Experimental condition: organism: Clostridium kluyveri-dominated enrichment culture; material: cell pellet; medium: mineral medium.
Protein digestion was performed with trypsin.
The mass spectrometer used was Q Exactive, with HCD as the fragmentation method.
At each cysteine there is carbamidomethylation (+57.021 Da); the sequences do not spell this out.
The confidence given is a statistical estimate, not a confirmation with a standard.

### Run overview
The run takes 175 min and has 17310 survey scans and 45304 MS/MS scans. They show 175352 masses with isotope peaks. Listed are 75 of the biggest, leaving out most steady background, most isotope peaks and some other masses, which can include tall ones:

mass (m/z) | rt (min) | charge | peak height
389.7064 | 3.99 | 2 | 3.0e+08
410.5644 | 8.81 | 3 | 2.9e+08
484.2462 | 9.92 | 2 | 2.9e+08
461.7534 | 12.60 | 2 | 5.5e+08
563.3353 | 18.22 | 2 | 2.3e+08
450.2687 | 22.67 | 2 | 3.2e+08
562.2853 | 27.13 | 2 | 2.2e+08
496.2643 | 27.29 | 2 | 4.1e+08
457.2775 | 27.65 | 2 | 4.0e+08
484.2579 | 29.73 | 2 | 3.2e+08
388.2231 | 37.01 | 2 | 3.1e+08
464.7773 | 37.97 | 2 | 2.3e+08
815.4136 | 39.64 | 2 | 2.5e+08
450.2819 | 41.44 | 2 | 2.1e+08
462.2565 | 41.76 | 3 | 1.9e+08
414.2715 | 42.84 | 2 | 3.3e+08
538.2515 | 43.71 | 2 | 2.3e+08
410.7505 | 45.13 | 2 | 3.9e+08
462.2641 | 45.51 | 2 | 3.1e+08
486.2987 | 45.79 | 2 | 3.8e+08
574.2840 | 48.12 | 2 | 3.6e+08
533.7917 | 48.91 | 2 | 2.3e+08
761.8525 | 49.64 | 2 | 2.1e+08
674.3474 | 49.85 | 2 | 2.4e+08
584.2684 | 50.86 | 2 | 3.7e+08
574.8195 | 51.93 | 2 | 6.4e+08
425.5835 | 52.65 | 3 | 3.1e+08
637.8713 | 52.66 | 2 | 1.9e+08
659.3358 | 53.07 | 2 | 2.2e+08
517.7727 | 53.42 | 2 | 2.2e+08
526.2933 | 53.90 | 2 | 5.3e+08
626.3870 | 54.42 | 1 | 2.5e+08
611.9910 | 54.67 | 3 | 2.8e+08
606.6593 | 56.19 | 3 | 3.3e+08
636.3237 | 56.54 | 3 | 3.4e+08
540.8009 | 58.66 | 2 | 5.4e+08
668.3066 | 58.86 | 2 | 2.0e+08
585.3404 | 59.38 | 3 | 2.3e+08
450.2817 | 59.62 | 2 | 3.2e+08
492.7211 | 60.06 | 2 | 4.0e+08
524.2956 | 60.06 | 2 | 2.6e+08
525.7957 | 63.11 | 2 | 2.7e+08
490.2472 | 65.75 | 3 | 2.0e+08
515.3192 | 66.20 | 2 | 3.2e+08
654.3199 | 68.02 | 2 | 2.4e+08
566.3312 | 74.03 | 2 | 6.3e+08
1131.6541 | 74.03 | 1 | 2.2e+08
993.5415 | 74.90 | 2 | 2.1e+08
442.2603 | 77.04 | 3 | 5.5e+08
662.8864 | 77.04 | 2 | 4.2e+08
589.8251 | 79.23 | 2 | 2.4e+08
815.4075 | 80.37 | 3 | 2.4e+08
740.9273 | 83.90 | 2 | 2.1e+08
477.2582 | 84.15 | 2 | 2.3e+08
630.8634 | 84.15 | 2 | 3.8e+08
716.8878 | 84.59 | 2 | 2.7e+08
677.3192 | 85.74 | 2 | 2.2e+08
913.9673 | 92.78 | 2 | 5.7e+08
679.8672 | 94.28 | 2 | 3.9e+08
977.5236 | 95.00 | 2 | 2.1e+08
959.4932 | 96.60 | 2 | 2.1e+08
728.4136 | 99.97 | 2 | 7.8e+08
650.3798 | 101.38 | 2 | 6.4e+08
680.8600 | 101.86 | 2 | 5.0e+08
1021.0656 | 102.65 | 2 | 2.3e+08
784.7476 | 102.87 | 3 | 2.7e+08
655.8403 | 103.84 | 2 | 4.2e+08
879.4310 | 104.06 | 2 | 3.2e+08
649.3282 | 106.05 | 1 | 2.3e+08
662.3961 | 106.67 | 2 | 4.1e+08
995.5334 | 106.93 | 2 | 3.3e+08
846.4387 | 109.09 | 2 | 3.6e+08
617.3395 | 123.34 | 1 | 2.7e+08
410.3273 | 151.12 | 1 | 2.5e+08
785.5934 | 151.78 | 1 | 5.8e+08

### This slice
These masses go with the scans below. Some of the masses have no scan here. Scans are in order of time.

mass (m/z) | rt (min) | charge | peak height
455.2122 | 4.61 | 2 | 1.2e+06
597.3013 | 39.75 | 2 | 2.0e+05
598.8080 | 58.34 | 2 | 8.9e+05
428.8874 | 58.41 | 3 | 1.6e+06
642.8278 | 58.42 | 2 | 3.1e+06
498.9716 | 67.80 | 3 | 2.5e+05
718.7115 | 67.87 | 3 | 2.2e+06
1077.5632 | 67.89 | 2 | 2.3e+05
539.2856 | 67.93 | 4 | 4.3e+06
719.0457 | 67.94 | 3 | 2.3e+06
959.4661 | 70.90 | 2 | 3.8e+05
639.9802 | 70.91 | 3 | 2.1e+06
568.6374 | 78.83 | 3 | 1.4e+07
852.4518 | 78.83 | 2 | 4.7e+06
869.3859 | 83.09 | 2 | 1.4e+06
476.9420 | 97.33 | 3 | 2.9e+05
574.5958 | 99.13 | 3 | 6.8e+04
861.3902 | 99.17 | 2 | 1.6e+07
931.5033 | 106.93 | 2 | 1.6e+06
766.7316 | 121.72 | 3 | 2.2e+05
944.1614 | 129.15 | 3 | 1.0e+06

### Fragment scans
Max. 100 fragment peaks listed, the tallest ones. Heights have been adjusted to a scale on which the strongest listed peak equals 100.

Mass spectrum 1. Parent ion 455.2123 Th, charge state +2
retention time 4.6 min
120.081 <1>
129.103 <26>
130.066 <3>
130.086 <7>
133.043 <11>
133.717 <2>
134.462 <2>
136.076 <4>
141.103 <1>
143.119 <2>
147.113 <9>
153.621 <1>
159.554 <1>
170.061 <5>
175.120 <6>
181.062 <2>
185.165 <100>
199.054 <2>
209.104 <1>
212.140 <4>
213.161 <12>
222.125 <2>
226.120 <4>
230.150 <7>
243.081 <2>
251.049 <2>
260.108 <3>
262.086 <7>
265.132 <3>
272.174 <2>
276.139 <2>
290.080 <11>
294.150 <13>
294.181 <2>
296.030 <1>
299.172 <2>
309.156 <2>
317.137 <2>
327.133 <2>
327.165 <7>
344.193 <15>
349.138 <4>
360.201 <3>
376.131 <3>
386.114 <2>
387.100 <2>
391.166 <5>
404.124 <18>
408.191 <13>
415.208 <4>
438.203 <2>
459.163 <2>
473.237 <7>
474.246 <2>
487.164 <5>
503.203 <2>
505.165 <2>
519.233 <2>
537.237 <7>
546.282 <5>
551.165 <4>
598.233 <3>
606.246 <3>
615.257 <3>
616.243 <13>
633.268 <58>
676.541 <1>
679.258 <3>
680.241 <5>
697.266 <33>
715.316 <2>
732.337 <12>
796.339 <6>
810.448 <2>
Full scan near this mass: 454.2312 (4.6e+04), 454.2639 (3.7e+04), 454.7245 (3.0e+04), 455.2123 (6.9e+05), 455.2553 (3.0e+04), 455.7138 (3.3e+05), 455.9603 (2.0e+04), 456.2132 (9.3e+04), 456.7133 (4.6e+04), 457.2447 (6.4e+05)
Possible peptides:
* LVCENM(ox)K	confident, 99%
Assignments:
129.10: y1-H2O+
130.09: y1-NH3+
133.04: immonium C(cam)
147.11: y1+
185.17: a2+
213.16: b2+
230.15: y2-CH4SO+
260.11: internal VC
262.09: internal NM(ox)
276.14: y2-H2O+
290.08: internal CE
294.15: y2+
317.14: y5-CH4SO++
344.19: y3-CH4SO+
349.14: y5++
386.11: internal CEN-H2O
391.17: y3-NH3+
404.12: internal CEN
408.19: y3+
473.24: y4-CH4SO+
537.24: y4+
551.17: internal CENM(ox)
633.27: y5-CH4SO+
679.26: y5-H2O+
680.24: y5-NH3+
697.27: y5+
732.34: y6-CH4SO+
796.34: y6+

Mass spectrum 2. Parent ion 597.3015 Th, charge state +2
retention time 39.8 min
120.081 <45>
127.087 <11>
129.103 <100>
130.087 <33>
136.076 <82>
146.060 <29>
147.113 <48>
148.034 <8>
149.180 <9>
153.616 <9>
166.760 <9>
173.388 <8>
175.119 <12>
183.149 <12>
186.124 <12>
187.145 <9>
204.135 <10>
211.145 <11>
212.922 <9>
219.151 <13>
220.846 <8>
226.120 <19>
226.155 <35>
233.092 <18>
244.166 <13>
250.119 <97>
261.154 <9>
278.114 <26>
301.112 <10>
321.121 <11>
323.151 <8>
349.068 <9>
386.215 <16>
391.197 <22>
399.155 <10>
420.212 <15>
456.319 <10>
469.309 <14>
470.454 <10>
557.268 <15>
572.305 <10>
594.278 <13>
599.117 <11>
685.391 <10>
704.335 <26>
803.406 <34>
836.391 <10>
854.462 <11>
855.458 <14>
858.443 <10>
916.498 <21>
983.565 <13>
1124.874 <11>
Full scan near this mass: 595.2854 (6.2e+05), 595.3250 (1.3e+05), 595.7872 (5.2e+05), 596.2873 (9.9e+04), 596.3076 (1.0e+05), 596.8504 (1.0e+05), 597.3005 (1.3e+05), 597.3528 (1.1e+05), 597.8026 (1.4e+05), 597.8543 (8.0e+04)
Possible peptides:
* NYLVFHSGEK	probable, 95%
Assignments:
120.08: immonium F
129.10: y1-H2O+
130.09: y1-NH3+
136.08: immonium Y
147.11: y1+
250.12: a2+
278.11: b2+
391.20: b3+
420.21: y4+
557.27: y5+
704.34: y6+
803.41: y7+
916.50: y8+

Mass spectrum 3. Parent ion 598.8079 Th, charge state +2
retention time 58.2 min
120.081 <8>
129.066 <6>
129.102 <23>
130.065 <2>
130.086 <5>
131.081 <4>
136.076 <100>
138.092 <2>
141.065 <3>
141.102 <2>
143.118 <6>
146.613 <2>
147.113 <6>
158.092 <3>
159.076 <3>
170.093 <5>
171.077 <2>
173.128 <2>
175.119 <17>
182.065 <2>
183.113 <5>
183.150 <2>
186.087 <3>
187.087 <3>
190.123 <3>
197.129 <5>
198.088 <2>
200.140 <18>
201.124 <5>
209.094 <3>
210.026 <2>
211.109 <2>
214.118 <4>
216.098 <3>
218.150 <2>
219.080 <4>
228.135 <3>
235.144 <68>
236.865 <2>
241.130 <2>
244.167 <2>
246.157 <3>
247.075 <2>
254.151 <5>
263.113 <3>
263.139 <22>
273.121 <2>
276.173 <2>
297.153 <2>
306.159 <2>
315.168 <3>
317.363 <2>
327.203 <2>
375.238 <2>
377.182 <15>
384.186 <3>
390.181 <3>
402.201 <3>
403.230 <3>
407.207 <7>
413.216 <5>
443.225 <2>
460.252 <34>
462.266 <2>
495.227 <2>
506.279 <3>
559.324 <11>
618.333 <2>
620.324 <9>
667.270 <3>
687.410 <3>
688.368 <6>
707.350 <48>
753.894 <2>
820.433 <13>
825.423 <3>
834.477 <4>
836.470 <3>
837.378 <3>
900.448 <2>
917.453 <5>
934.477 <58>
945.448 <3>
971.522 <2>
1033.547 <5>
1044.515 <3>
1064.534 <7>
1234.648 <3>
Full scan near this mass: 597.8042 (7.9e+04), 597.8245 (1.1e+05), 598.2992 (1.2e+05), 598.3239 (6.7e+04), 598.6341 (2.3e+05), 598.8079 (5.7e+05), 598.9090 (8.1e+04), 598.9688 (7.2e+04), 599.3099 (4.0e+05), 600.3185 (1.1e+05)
Possible peptides:
* YVNISNVTMR	confident, 99%
Assignments:
136.08: immonium Y
158.09: y1-NH3+
173.13: internal IS-CO
175.12: y1+
183.11: internal IS-H2O
200.14: internal NI-CO
201.12: internal IS
214.12: internal VN
228.14: internal NI
235.14: a2+
263.14: b2+
306.16: y2+
315.17: internal NIS
327.20: internal VNI
377.18: b3+
390.18: y3-NH3+
402.20: internal SNVT
407.21: y3+
506.28: y4+
620.32: y5+
707.35: y6+
820.43: y7+
917.45: y8-NH3+
934.48: y8+
1033.55: y9+

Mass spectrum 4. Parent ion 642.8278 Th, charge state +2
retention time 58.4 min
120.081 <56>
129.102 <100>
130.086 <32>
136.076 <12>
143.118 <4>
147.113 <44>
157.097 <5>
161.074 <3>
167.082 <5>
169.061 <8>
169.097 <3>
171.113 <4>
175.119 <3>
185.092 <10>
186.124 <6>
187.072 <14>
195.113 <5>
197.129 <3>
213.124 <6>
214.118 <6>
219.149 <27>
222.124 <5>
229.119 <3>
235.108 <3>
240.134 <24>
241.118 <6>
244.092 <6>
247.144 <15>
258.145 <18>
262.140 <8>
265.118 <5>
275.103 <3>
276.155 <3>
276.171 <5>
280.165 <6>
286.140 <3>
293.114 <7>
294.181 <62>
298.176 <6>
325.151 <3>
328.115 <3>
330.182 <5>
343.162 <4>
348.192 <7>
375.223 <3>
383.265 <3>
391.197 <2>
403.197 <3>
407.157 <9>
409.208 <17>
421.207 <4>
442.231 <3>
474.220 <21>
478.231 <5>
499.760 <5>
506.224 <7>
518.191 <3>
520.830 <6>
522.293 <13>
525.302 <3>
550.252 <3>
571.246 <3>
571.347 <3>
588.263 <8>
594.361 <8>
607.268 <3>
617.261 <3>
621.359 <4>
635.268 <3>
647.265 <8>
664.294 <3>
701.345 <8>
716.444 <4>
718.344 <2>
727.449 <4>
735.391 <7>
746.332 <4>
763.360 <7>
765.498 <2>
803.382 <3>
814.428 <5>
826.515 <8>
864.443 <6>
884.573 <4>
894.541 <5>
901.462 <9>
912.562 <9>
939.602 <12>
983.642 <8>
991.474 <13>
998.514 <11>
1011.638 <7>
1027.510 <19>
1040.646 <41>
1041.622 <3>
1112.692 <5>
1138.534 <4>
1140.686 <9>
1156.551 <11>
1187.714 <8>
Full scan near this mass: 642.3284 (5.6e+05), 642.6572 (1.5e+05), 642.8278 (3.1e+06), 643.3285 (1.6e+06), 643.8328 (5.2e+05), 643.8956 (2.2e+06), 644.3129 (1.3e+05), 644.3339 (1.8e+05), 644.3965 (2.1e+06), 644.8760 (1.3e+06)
Possible peptides:
* KEYENVLDFK	confident, 99%
Assignments:
120.08: immonium F
129.10: y1-H2O+
130.09: y1-NH3+
136.08: immonium Y
147.11: y1+
240.13: b2-H2O+
241.12: b2-NH3+
258.15: b2+
276.17: y2-H2O+
294.18: y2+
325.15: internal ENV-H2O
343.16: internal ENV
391.20: y3-H2O+
403.20: b3-H2O+
407.16: internal YEN
409.21: y3+
421.21: b3+
442.23: internal NVLD
506.22: internal YENV
522.29: y4+
550.25: b4+
621.36: y5+
647.27: b5-NH3+
664.29: b5+
746.33: b6-NH3+
763.36: b6+
864.44: y7+
991.47: b8+
1027.51: y8+
1138.53: b9+
1156.55: y9+

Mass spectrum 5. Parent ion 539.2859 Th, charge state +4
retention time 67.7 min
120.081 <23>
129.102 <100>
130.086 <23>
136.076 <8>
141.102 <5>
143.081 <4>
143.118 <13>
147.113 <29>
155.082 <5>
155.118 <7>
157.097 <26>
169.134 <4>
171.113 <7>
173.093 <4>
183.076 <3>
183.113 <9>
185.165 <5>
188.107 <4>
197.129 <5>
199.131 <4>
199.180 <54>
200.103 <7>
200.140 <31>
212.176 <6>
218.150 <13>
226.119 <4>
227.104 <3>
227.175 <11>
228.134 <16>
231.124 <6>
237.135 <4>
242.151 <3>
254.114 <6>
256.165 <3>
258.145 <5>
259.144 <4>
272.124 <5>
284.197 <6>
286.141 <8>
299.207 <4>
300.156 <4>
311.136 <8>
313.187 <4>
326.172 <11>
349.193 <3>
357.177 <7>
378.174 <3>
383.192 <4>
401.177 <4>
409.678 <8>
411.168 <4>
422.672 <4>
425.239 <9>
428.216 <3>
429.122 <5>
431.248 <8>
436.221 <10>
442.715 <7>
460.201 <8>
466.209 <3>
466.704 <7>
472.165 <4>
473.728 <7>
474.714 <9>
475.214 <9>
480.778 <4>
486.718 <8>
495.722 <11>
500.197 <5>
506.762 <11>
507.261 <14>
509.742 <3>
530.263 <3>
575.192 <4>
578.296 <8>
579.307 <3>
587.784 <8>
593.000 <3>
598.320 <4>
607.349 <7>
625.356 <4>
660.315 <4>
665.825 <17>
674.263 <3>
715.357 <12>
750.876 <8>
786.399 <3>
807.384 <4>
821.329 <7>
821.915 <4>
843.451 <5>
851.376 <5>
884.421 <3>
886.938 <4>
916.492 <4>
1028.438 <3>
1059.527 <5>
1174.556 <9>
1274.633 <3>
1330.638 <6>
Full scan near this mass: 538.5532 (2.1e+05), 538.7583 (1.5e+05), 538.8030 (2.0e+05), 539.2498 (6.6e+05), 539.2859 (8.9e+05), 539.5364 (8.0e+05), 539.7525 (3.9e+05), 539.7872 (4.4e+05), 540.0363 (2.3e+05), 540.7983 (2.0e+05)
Possible peptides:
* LIGVEAAGLGVDTDKHAASMAK	confident, 99%
Assignments:
129.10: y1-H2O+
130.09: y1-NH3+
147.11: y1+
199.18: a2+
200.10: internal AAG
200.14: y2-H2O+
218.15: y2+
227.18: b2+
228.13: internal GLG
242.15: internal AGL
254.11: internal EAA-H2O
272.12: internal EAA
284.20: b3+
286.14: internal GVE
300.16: internal VEA
313.19: internal AAGL
349.19: y3+
357.18: internal GVEA
436.22: y4+
460.20: internal DTDK
507.26: y5+
530.26: y10++
578.30: y6+
587.78: y11++
665.83: y13++
715.36: y7+
750.88: y15++
786.40: y16++
821.92: y17++
843.45: y8+
1059.53: y10+
1174.56: y11+
1330.64: y13+

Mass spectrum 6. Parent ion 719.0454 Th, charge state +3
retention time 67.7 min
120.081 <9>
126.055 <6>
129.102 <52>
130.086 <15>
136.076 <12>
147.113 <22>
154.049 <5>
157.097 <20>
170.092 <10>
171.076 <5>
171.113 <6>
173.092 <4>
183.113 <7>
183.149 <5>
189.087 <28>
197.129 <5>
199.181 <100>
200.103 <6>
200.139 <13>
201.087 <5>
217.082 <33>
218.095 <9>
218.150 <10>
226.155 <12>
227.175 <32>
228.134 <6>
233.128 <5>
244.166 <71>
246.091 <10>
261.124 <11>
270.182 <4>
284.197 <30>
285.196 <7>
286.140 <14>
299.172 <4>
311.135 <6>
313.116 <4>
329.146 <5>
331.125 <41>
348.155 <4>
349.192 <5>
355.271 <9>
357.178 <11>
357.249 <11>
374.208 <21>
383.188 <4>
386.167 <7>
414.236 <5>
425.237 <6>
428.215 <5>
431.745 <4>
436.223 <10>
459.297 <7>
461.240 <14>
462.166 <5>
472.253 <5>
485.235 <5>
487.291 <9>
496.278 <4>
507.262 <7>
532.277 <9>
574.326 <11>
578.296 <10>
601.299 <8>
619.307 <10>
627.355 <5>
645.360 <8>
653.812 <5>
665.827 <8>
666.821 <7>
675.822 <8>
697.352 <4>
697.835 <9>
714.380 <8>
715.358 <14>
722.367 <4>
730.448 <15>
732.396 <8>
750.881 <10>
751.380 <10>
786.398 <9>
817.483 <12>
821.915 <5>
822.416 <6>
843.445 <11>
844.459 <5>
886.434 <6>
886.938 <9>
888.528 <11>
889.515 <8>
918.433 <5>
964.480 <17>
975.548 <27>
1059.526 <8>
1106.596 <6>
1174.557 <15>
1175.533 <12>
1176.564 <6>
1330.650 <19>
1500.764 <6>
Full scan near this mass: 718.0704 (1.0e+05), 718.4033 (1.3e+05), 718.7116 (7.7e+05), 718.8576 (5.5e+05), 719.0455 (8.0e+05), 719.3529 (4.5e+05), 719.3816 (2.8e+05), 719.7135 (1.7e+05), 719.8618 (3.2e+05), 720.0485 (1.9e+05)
Possible peptides:
* LIGVEAAGLGVDTDKHAASMAK selected as M+1	confident, 99%
Assignments:
129.10: y1-H2O+
130.09: y1-NH3+
147.11: y1+
199.18: a2+
200.10: internal AAG
200.14: y2-H2O+
218.15: y2+
227.18: b2+
228.13: internal GLG
270.18: internal IGV
284.20: b3+
286.14: internal GVE
299.17: internal AGLG
329.15: internal EAAG
349.19: y3+
357.18: internal GVEA
436.22: y4+
507.26: y5+
578.30: y6+
665.83: y13++
697.35: y7-H2O+
715.36: y7+
722.37: y14++
750.88: y15++
751.38: y15++ M+1
786.40: y16++
821.92: y17++
822.42: y17++ M+1
843.45: y8+
886.43: y18++
886.94: y18++ M+1
964.48: y20++
1059.53: y10+
1174.56: y11+
1330.65: y13+
1500.76: y15+

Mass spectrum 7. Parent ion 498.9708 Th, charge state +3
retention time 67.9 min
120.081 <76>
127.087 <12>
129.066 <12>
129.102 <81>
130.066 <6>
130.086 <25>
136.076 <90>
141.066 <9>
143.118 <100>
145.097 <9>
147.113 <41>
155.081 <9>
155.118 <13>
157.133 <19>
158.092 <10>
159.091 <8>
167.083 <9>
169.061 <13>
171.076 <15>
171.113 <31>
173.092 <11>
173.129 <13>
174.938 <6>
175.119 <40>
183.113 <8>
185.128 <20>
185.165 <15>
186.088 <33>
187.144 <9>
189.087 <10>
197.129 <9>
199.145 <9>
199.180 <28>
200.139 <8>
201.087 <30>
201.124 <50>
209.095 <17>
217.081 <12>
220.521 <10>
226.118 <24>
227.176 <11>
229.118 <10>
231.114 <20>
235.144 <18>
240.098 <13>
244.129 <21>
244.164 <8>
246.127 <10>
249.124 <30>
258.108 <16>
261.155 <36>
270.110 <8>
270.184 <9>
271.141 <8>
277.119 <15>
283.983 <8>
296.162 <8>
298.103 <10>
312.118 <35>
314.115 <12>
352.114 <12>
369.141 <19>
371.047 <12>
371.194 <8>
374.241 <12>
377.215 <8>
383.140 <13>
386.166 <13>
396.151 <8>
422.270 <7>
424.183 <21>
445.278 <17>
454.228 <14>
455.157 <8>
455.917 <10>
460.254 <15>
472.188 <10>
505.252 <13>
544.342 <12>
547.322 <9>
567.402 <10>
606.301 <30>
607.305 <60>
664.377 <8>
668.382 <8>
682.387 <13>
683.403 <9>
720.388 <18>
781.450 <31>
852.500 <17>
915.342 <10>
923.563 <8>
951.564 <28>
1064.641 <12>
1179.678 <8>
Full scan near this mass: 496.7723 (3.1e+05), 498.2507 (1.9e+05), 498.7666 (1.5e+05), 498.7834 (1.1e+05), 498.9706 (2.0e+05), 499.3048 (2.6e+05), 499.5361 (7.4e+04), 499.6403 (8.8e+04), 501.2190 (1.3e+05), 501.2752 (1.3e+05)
Possible peptides:
* GIVLREPSVVAINK	confident, 99%
Assignments:
129.10: y1-H2O+
130.09: y1-NH3+
143.12: a2+
147.11: y1+
171.11: b2+
244.13: y2-NH3+
261.16: y2+
270.18: b3+
374.24: y3+
445.28: y4+
544.34: y5+
852.50: b8+
923.56: a9+
951.56: b9+

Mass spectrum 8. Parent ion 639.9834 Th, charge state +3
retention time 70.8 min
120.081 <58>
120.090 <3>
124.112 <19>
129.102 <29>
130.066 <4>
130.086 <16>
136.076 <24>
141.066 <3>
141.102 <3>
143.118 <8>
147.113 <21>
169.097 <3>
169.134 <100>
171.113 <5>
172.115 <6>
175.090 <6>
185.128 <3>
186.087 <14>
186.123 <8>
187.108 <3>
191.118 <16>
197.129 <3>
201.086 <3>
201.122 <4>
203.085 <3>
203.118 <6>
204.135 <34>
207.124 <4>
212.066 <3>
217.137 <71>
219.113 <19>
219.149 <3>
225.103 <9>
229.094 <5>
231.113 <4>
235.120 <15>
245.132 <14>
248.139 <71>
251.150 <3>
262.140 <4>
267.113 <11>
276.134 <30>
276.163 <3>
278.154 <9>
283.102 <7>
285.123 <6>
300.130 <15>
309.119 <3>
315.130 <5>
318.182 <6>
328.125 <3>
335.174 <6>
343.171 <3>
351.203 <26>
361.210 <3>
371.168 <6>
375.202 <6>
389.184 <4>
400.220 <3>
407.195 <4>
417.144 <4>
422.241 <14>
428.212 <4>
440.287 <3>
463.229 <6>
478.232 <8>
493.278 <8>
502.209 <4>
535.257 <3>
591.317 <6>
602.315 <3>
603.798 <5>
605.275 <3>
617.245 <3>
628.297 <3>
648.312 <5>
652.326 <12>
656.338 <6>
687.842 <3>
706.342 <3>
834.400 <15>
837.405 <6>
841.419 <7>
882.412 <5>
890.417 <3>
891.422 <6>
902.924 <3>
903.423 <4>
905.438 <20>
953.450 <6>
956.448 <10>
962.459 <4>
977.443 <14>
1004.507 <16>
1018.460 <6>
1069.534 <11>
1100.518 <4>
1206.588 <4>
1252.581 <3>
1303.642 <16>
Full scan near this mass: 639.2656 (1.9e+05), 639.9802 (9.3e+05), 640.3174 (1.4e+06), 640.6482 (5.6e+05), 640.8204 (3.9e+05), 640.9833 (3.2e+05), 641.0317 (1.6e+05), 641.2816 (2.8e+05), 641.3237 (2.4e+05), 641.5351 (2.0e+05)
Possible peptides:
* IMANNAPHLDGQYAAFGK	confident, 99%
Assignments:
120.08: immonium F
129.10: y1-H2O+
130.09: y1-NH3+
136.08: immonium Y
147.11: y1+
186.12: y2-H2O+
187.11: y2-NH3+
204.14: y2+
217.14: a2+
245.13: b2+
276.13: internal AFG
300.13: internal ANN
351.20: y3+
371.17: internal ANNA
422.24: y4+
463.23: internal PHLD
493.28: y5+
603.80: y11++
648.31: internal PHLDGQ
652.33: y12++
656.34: y6+
687.84: y13++
837.41: y16++
841.42: y8+
902.92: y17++
903.42: y17++ M+1
956.45: y9+
1069.53: y10+
1206.59: y11+
1303.64: y12+

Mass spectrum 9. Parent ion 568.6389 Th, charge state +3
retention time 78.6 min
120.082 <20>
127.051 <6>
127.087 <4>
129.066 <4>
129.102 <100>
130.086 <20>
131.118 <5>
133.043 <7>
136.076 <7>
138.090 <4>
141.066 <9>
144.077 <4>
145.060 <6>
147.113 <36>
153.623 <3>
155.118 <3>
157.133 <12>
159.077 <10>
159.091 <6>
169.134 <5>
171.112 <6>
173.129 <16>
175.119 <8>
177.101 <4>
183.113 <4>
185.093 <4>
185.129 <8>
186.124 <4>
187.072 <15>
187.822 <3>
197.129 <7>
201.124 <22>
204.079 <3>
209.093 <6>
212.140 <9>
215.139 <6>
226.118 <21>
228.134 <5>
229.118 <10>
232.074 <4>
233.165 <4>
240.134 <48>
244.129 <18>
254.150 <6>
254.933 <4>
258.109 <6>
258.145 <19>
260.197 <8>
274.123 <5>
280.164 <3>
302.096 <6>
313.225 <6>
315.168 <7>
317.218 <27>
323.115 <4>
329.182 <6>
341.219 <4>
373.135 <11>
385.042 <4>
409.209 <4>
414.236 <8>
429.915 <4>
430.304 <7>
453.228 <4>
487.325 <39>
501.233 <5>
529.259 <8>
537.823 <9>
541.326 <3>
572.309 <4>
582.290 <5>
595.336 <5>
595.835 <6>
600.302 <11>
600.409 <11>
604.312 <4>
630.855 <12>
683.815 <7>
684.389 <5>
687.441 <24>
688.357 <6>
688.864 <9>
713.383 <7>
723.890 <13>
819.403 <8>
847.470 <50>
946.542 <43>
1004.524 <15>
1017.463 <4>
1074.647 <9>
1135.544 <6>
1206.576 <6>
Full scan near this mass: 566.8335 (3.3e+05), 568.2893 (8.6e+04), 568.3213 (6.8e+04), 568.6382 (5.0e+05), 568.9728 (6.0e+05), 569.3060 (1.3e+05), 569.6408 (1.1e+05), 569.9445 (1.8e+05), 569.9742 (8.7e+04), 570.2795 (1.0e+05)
Possible peptides:
* GSIADADKVCSIGLGLK	confident, 99%
Assignments:
127.05: b2-H2O+
129.10: y1-H2O+
130.09: y1-NH3+
133.04: immonium C(cam)
145.06: b2+
147.11: y1+
157.13: internal IA-CO
159.08: internal AD-CO
171.11: internal IG
173.13: internal SI-CO
183.11: internal SI-H2O
185.13: internal IA
187.07: internal AD
201.12: internal SI
228.13: internal GLG
240.13: b3-H2O+
244.13: internal DK
258.11: internal ADA
258.15: b3+
260.20: y2+
302.10: internal DAD
315.17: internal ADK
317.22: y3+
329.18: b4+
341.22: internal IGLG
373.14: internal ADAD
414.24: internal ADKV
430.30: y4+
487.33: y5+
537.82: y10++
595.34: y11++
595.84: y11++ M+1
600.41: y6+
630.86: y12++
687.44: y7+
723.89: y14++
847.47: y8+
946.54: y9+
1017.46: b10+
1074.65: y10+

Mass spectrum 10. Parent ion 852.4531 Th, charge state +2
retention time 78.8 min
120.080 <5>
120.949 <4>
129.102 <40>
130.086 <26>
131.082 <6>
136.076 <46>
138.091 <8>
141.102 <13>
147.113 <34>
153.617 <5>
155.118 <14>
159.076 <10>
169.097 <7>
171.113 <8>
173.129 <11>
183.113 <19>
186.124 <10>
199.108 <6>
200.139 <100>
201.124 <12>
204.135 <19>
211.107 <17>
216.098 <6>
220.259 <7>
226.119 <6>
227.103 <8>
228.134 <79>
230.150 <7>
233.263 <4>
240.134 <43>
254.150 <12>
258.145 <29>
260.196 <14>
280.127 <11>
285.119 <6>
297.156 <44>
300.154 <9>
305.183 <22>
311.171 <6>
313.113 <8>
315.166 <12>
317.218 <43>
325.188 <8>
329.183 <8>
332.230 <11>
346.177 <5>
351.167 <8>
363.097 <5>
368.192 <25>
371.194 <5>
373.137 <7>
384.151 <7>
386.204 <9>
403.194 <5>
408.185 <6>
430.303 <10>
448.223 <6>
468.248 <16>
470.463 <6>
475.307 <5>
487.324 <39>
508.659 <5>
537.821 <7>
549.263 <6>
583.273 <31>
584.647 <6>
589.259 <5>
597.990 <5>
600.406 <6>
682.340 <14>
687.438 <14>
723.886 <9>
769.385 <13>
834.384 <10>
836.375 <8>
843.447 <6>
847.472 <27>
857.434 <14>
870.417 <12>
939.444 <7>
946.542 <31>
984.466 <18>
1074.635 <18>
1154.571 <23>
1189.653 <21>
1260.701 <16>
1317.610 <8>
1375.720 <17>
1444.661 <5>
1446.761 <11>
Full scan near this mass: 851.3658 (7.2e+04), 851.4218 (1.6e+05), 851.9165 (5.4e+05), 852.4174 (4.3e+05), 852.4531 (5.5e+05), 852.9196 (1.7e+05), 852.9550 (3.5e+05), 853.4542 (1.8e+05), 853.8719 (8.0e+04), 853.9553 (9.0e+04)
The same neutral mass as scan 9, in a different charge state and at about the same time. Shared peaks include scan 9's y5+, y6+, y7+, y8+, y9+, y10+, y10++ and y14++.
Possible peptides:
* GSIADADKVCSIGLGLK	confident, 99%
Assignments:
129.10: y1-H2O+
130.09: y1-NH3+
147.11: y1+
228.13: internal GLG
230.15: a3+
240.13: b3-H2O+
258.15: b3+
260.20: y2+
300.15: internal IAD
311.17: b4-H2O+
315.17: internal ADK
317.22: y3+
329.18: b4+
371.19: internal IADA
373.14: internal ADAD
430.30: y4+
487.32: y5+
537.82: y10++
600.41: y6+
687.44: y7+
723.89: y14++
843.45: p-H2O++
847.47: y8+
857.43: b9+
946.54: y9+
1074.64: y10+
1189.65: y11+
1260.70: y12+
1375.72: y13+
1446.76: y14+

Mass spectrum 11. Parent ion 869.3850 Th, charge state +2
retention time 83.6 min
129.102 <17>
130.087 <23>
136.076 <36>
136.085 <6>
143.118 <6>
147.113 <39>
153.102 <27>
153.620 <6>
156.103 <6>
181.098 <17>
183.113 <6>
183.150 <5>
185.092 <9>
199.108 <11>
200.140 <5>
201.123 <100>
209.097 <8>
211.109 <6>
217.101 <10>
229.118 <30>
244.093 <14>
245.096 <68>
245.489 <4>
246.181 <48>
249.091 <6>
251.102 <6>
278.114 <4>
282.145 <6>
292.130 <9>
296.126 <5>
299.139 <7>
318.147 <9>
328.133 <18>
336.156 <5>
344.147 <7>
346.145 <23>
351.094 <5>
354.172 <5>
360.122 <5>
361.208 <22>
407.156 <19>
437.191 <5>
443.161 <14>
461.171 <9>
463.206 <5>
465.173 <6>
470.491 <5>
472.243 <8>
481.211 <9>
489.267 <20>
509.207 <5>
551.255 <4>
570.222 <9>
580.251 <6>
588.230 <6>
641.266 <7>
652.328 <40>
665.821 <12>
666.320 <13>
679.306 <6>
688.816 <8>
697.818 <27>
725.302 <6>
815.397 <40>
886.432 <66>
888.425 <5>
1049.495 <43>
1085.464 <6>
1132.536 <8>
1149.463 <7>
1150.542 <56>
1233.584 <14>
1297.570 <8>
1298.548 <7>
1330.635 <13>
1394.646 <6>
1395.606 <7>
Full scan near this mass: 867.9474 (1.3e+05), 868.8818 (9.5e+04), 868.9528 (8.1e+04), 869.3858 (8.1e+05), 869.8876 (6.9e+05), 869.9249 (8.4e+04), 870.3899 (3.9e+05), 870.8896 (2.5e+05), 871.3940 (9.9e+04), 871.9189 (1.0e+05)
Possible peptides:
* DIDPM(ox)TYAYYQDVK	confident, 99%
Assignments:
129.10: y1-H2O+
130.09: y1-NH3+
136.08: immonium Y
147.11: y1+
201.12: a2+
211.11: b2-H2O+
217.10: internal PM(ox)-CO
229.12: b2+
244.09: internal QD
245.10: internal PM(ox)
246.18: y2+
249.09: internal M(ox)T
292.13: internal YQ
318.15: internal TYA-H2O
328.13: internal PM(ox)T-H2O
336.16: internal TYA
344.15: b3+
346.15: internal PM(ox)T
360.12: internal DPM(ox)
361.21: y3+
407.16: internal YQD
461.17: internal DPM(ox)T
472.24: y4-NH3+
489.27: y4+
509.21: internal PM(ox)TY
570.22: b5-H2O+
588.23: b5+
652.33: y5+
665.82: y11-CH4SO++
666.32: y11-CH4SO++ M+1
688.82: y11-H2O++
697.82: y11++
815.40: y6+
886.43: y7+
1049.50: y8+
1132.54: y9-H2O+
1150.54: y9+
1233.58: y10-CH4SO+
1297.57: y10+
1330.64: y11-CH4SO+

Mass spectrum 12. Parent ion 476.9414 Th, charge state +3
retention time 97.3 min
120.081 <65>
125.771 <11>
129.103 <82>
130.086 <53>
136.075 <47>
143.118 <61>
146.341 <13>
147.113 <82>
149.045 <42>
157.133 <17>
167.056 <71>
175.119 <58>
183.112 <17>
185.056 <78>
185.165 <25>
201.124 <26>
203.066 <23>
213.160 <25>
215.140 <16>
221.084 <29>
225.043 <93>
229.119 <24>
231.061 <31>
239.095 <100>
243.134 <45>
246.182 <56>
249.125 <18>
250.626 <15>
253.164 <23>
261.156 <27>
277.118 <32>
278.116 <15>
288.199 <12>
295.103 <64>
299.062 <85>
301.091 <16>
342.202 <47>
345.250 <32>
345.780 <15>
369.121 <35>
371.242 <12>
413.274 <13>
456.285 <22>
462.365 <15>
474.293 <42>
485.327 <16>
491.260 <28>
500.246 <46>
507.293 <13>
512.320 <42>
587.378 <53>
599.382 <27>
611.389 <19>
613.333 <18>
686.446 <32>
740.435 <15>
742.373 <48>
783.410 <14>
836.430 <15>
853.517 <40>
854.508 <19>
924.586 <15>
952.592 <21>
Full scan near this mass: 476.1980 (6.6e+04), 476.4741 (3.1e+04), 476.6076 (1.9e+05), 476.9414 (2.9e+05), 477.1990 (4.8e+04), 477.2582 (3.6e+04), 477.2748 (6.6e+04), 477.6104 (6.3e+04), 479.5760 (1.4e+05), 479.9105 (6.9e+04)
Possible peptides:
* DDIRIEVLEVVK selected as M+1	confident, 99%
Assignments:
129.10: y1-H2O+
130.09: y1-NH3+
147.11: y1+
203.07: a2+
231.06: b2+
246.18: y2+
250.63: b4++
342.20: internal IEV
345.25: y3+
456.29: y4-H2O+
474.29: y4+
500.25: b4+
512.32: internal IRIE
587.38: y5+
599.38: y10++
613.33: b5+
686.45: y6+
742.37: b6+

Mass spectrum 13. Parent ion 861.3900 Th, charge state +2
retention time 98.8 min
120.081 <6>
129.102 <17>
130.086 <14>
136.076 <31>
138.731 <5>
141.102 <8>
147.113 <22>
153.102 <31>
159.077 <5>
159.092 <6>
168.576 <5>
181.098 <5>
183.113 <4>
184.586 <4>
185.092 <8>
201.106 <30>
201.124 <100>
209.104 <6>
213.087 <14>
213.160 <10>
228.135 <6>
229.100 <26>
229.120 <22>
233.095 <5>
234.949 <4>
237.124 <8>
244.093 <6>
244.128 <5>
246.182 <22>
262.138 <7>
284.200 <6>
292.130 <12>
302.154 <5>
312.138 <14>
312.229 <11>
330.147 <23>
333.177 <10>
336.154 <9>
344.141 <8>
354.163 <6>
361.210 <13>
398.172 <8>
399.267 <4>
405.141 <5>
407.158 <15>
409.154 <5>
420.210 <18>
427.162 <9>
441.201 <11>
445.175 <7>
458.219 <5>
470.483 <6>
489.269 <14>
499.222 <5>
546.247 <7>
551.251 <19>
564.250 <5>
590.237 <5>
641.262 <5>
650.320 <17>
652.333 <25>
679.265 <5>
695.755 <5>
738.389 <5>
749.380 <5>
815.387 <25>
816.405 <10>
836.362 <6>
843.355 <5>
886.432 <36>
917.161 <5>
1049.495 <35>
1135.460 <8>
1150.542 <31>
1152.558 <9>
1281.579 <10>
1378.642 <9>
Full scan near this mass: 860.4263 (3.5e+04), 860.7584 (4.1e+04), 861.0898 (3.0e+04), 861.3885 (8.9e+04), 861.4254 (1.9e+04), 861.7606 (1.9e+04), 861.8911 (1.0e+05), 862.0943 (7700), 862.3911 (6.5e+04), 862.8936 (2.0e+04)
Against scan 11, this peptide measures about 15.99 Da lighter. Recurring here: that scan's y2+, y3+, y4+, y5+, y6+, y7+, y8+ and y9+. Shifted by that mass: scan 11's y10+ to 1281.58.
Possible peptides:
* DIDPMTYAYYQDVK	confident, 99%
Assignments:
129.10: y1-H2O+
130.09: y1-NH3+
136.08: immonium Y
147.11: y1+
185.09: internal DP-CO
201.11: internal PM-CO
201.12: a2+
213.09: internal DP
229.10: internal PM
229.12: b2+
233.10: internal MT
244.09: internal QD
246.18: y2+
292.13: internal YQ
312.14: internal PMT-H2O
330.15: internal PMT
336.15: internal TYA
344.14: b3+
361.21: y3+
398.17: internal YAY
407.16: internal YQD
441.20: b4+
445.18: internal DPMT
489.27: y4+
499.22: internal TYAY
564.25: internal PMTYA
652.33: y5+
815.39: y6+
836.36: b7+
886.43: y7+
1049.50: y8+
1150.54: y9+
1281.58: y10+
1378.64: y11+

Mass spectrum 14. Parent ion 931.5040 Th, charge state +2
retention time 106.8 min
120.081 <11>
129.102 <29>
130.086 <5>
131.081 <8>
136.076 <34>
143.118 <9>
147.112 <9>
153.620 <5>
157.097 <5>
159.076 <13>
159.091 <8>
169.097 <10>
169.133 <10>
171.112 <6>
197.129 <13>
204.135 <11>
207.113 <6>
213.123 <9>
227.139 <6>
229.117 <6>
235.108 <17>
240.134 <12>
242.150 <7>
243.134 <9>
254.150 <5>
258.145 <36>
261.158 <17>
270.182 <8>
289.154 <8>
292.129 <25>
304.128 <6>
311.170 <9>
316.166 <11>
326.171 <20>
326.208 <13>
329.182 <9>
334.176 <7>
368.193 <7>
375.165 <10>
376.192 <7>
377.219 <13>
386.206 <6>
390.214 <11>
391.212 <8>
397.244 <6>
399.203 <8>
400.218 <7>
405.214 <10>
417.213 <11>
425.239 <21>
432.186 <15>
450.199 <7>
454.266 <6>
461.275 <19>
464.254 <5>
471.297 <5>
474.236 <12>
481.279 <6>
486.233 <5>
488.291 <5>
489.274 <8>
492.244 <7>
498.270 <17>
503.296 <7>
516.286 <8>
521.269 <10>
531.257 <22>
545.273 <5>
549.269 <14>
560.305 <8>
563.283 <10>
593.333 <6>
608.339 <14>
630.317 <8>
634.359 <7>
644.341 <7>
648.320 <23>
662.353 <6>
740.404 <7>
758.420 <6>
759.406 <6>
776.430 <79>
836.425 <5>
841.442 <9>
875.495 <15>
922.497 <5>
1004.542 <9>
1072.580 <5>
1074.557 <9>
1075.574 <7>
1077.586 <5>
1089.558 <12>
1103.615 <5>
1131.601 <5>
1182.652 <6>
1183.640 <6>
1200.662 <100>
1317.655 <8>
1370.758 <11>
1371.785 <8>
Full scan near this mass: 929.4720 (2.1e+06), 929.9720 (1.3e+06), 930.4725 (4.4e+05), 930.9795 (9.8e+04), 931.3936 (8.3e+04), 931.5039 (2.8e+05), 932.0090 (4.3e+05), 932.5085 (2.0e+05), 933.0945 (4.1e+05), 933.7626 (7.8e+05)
Possible peptides:
* SAVYAGLPVEVPAFTVNK	confident, 98%
Assignments:
120.08: immonium F
129.10: y1-H2O+
130.09: y1-NH3+
131.08: a2+
136.08: immonium Y
143.12: internal AV-CO
147.11: y1+
159.08: b2+
169.10: internal PA
169.13: internal PV-CO
171.11: internal AV
197.13: internal PV
207.11: internal YA-CO
229.12: internal VE
235.11: internal YA
240.13: b3-H2O+
242.15: internal AGL
258.15: b3+
261.16: y2+
292.13: internal YAG
316.17: internal PAF
326.17: internal PVE
334.18: internal AVY
405.21: internal AVYA
417.21: internal PAFT
425.24: internal PVEV
461.28: y4+
464.25: a5+
474.24: b5-H2O+
492.24: b5+
516.29: internal PAFTV
521.27: a6+
531.26: b6-H2O+
549.27: b6+
593.33: internal PVEVPA
608.34: y5+
634.36: a7+
644.34: b7-H2O+
662.35: b7+
758.42: y7-H2O+
759.41: b8+
776.43: y7+
875.50: y8+
922.50: p-H2O++
1004.54: y9+
1103.62: y10+
1182.65: y11-H2O+
1183.64: b12+
1200.66: y11+
1370.76: y13+

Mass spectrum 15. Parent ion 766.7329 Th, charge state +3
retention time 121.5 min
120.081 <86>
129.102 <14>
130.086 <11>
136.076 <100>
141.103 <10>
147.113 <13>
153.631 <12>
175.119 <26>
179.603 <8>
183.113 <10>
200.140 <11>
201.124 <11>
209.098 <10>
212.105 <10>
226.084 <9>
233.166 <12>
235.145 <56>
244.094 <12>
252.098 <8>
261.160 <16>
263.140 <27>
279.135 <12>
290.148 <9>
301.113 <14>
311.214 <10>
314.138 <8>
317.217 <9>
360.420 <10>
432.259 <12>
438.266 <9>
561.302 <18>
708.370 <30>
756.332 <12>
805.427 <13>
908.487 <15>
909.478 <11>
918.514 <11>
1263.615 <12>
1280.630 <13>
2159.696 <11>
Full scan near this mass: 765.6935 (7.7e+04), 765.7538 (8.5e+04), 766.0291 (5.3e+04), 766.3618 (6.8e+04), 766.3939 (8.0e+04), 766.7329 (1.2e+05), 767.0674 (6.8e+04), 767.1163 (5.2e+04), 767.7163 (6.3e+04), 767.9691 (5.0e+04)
Possible peptides:
* YVIGFPAGLVENESLFESAVR selected as M+1	probable, 90%
Assignments:
120.08: immonium F
136.08: immonium Y
175.12: y1+
183.11: internal SL-H2O
201.12: internal SL
226.08: internal EN-H2O
233.17: internal LF-CO
235.15: a2+
244.09: internal EN
261.16: internal LF
263.14: b2+
432.26: y4+
561.30: y5+
708.37: y6+
805.43: b8+
908.49: y8+
918.51: b9+

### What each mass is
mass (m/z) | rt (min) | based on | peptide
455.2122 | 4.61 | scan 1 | LVCENM(ox)K
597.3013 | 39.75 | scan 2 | NYLVFHSGEK
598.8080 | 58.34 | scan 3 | YVNISNVTMR
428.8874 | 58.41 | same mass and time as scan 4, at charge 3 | KEYENVLDFK
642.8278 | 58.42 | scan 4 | KEYENVLDFK
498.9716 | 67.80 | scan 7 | GIVLREPSVVAINK
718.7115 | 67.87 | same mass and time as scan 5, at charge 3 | LIGVEAAGLGVDTDKHAASMAK
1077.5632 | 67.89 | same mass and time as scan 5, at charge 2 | LIGVEAAGLGVDTDKHAASMAK
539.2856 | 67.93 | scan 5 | LIGVEAAGLGVDTDKHAASMAK
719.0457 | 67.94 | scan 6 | LIGVEAAGLGVDTDKHAASMAK selected as M+1
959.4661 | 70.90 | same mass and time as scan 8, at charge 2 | IMANNAPHLDGQYAAFGK
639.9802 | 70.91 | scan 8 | IMANNAPHLDGQYAAFGK
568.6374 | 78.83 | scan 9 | GSIADADKVCSIGLGLK
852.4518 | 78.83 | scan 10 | GSIADADKVCSIGLGLK
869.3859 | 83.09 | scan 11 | DIDPM(ox)TYAYYQDVK
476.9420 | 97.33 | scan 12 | DDIRIEVLEVVK selected as M+1
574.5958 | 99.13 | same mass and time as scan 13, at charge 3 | DIDPMTYAYYQDVK
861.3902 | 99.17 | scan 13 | DIDPMTYAYYQDVK
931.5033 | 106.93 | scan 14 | SAVYAGLPVEVPAFTVNK
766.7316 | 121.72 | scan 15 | YVIGFPAGLVENESLFESAVR selected as M+1
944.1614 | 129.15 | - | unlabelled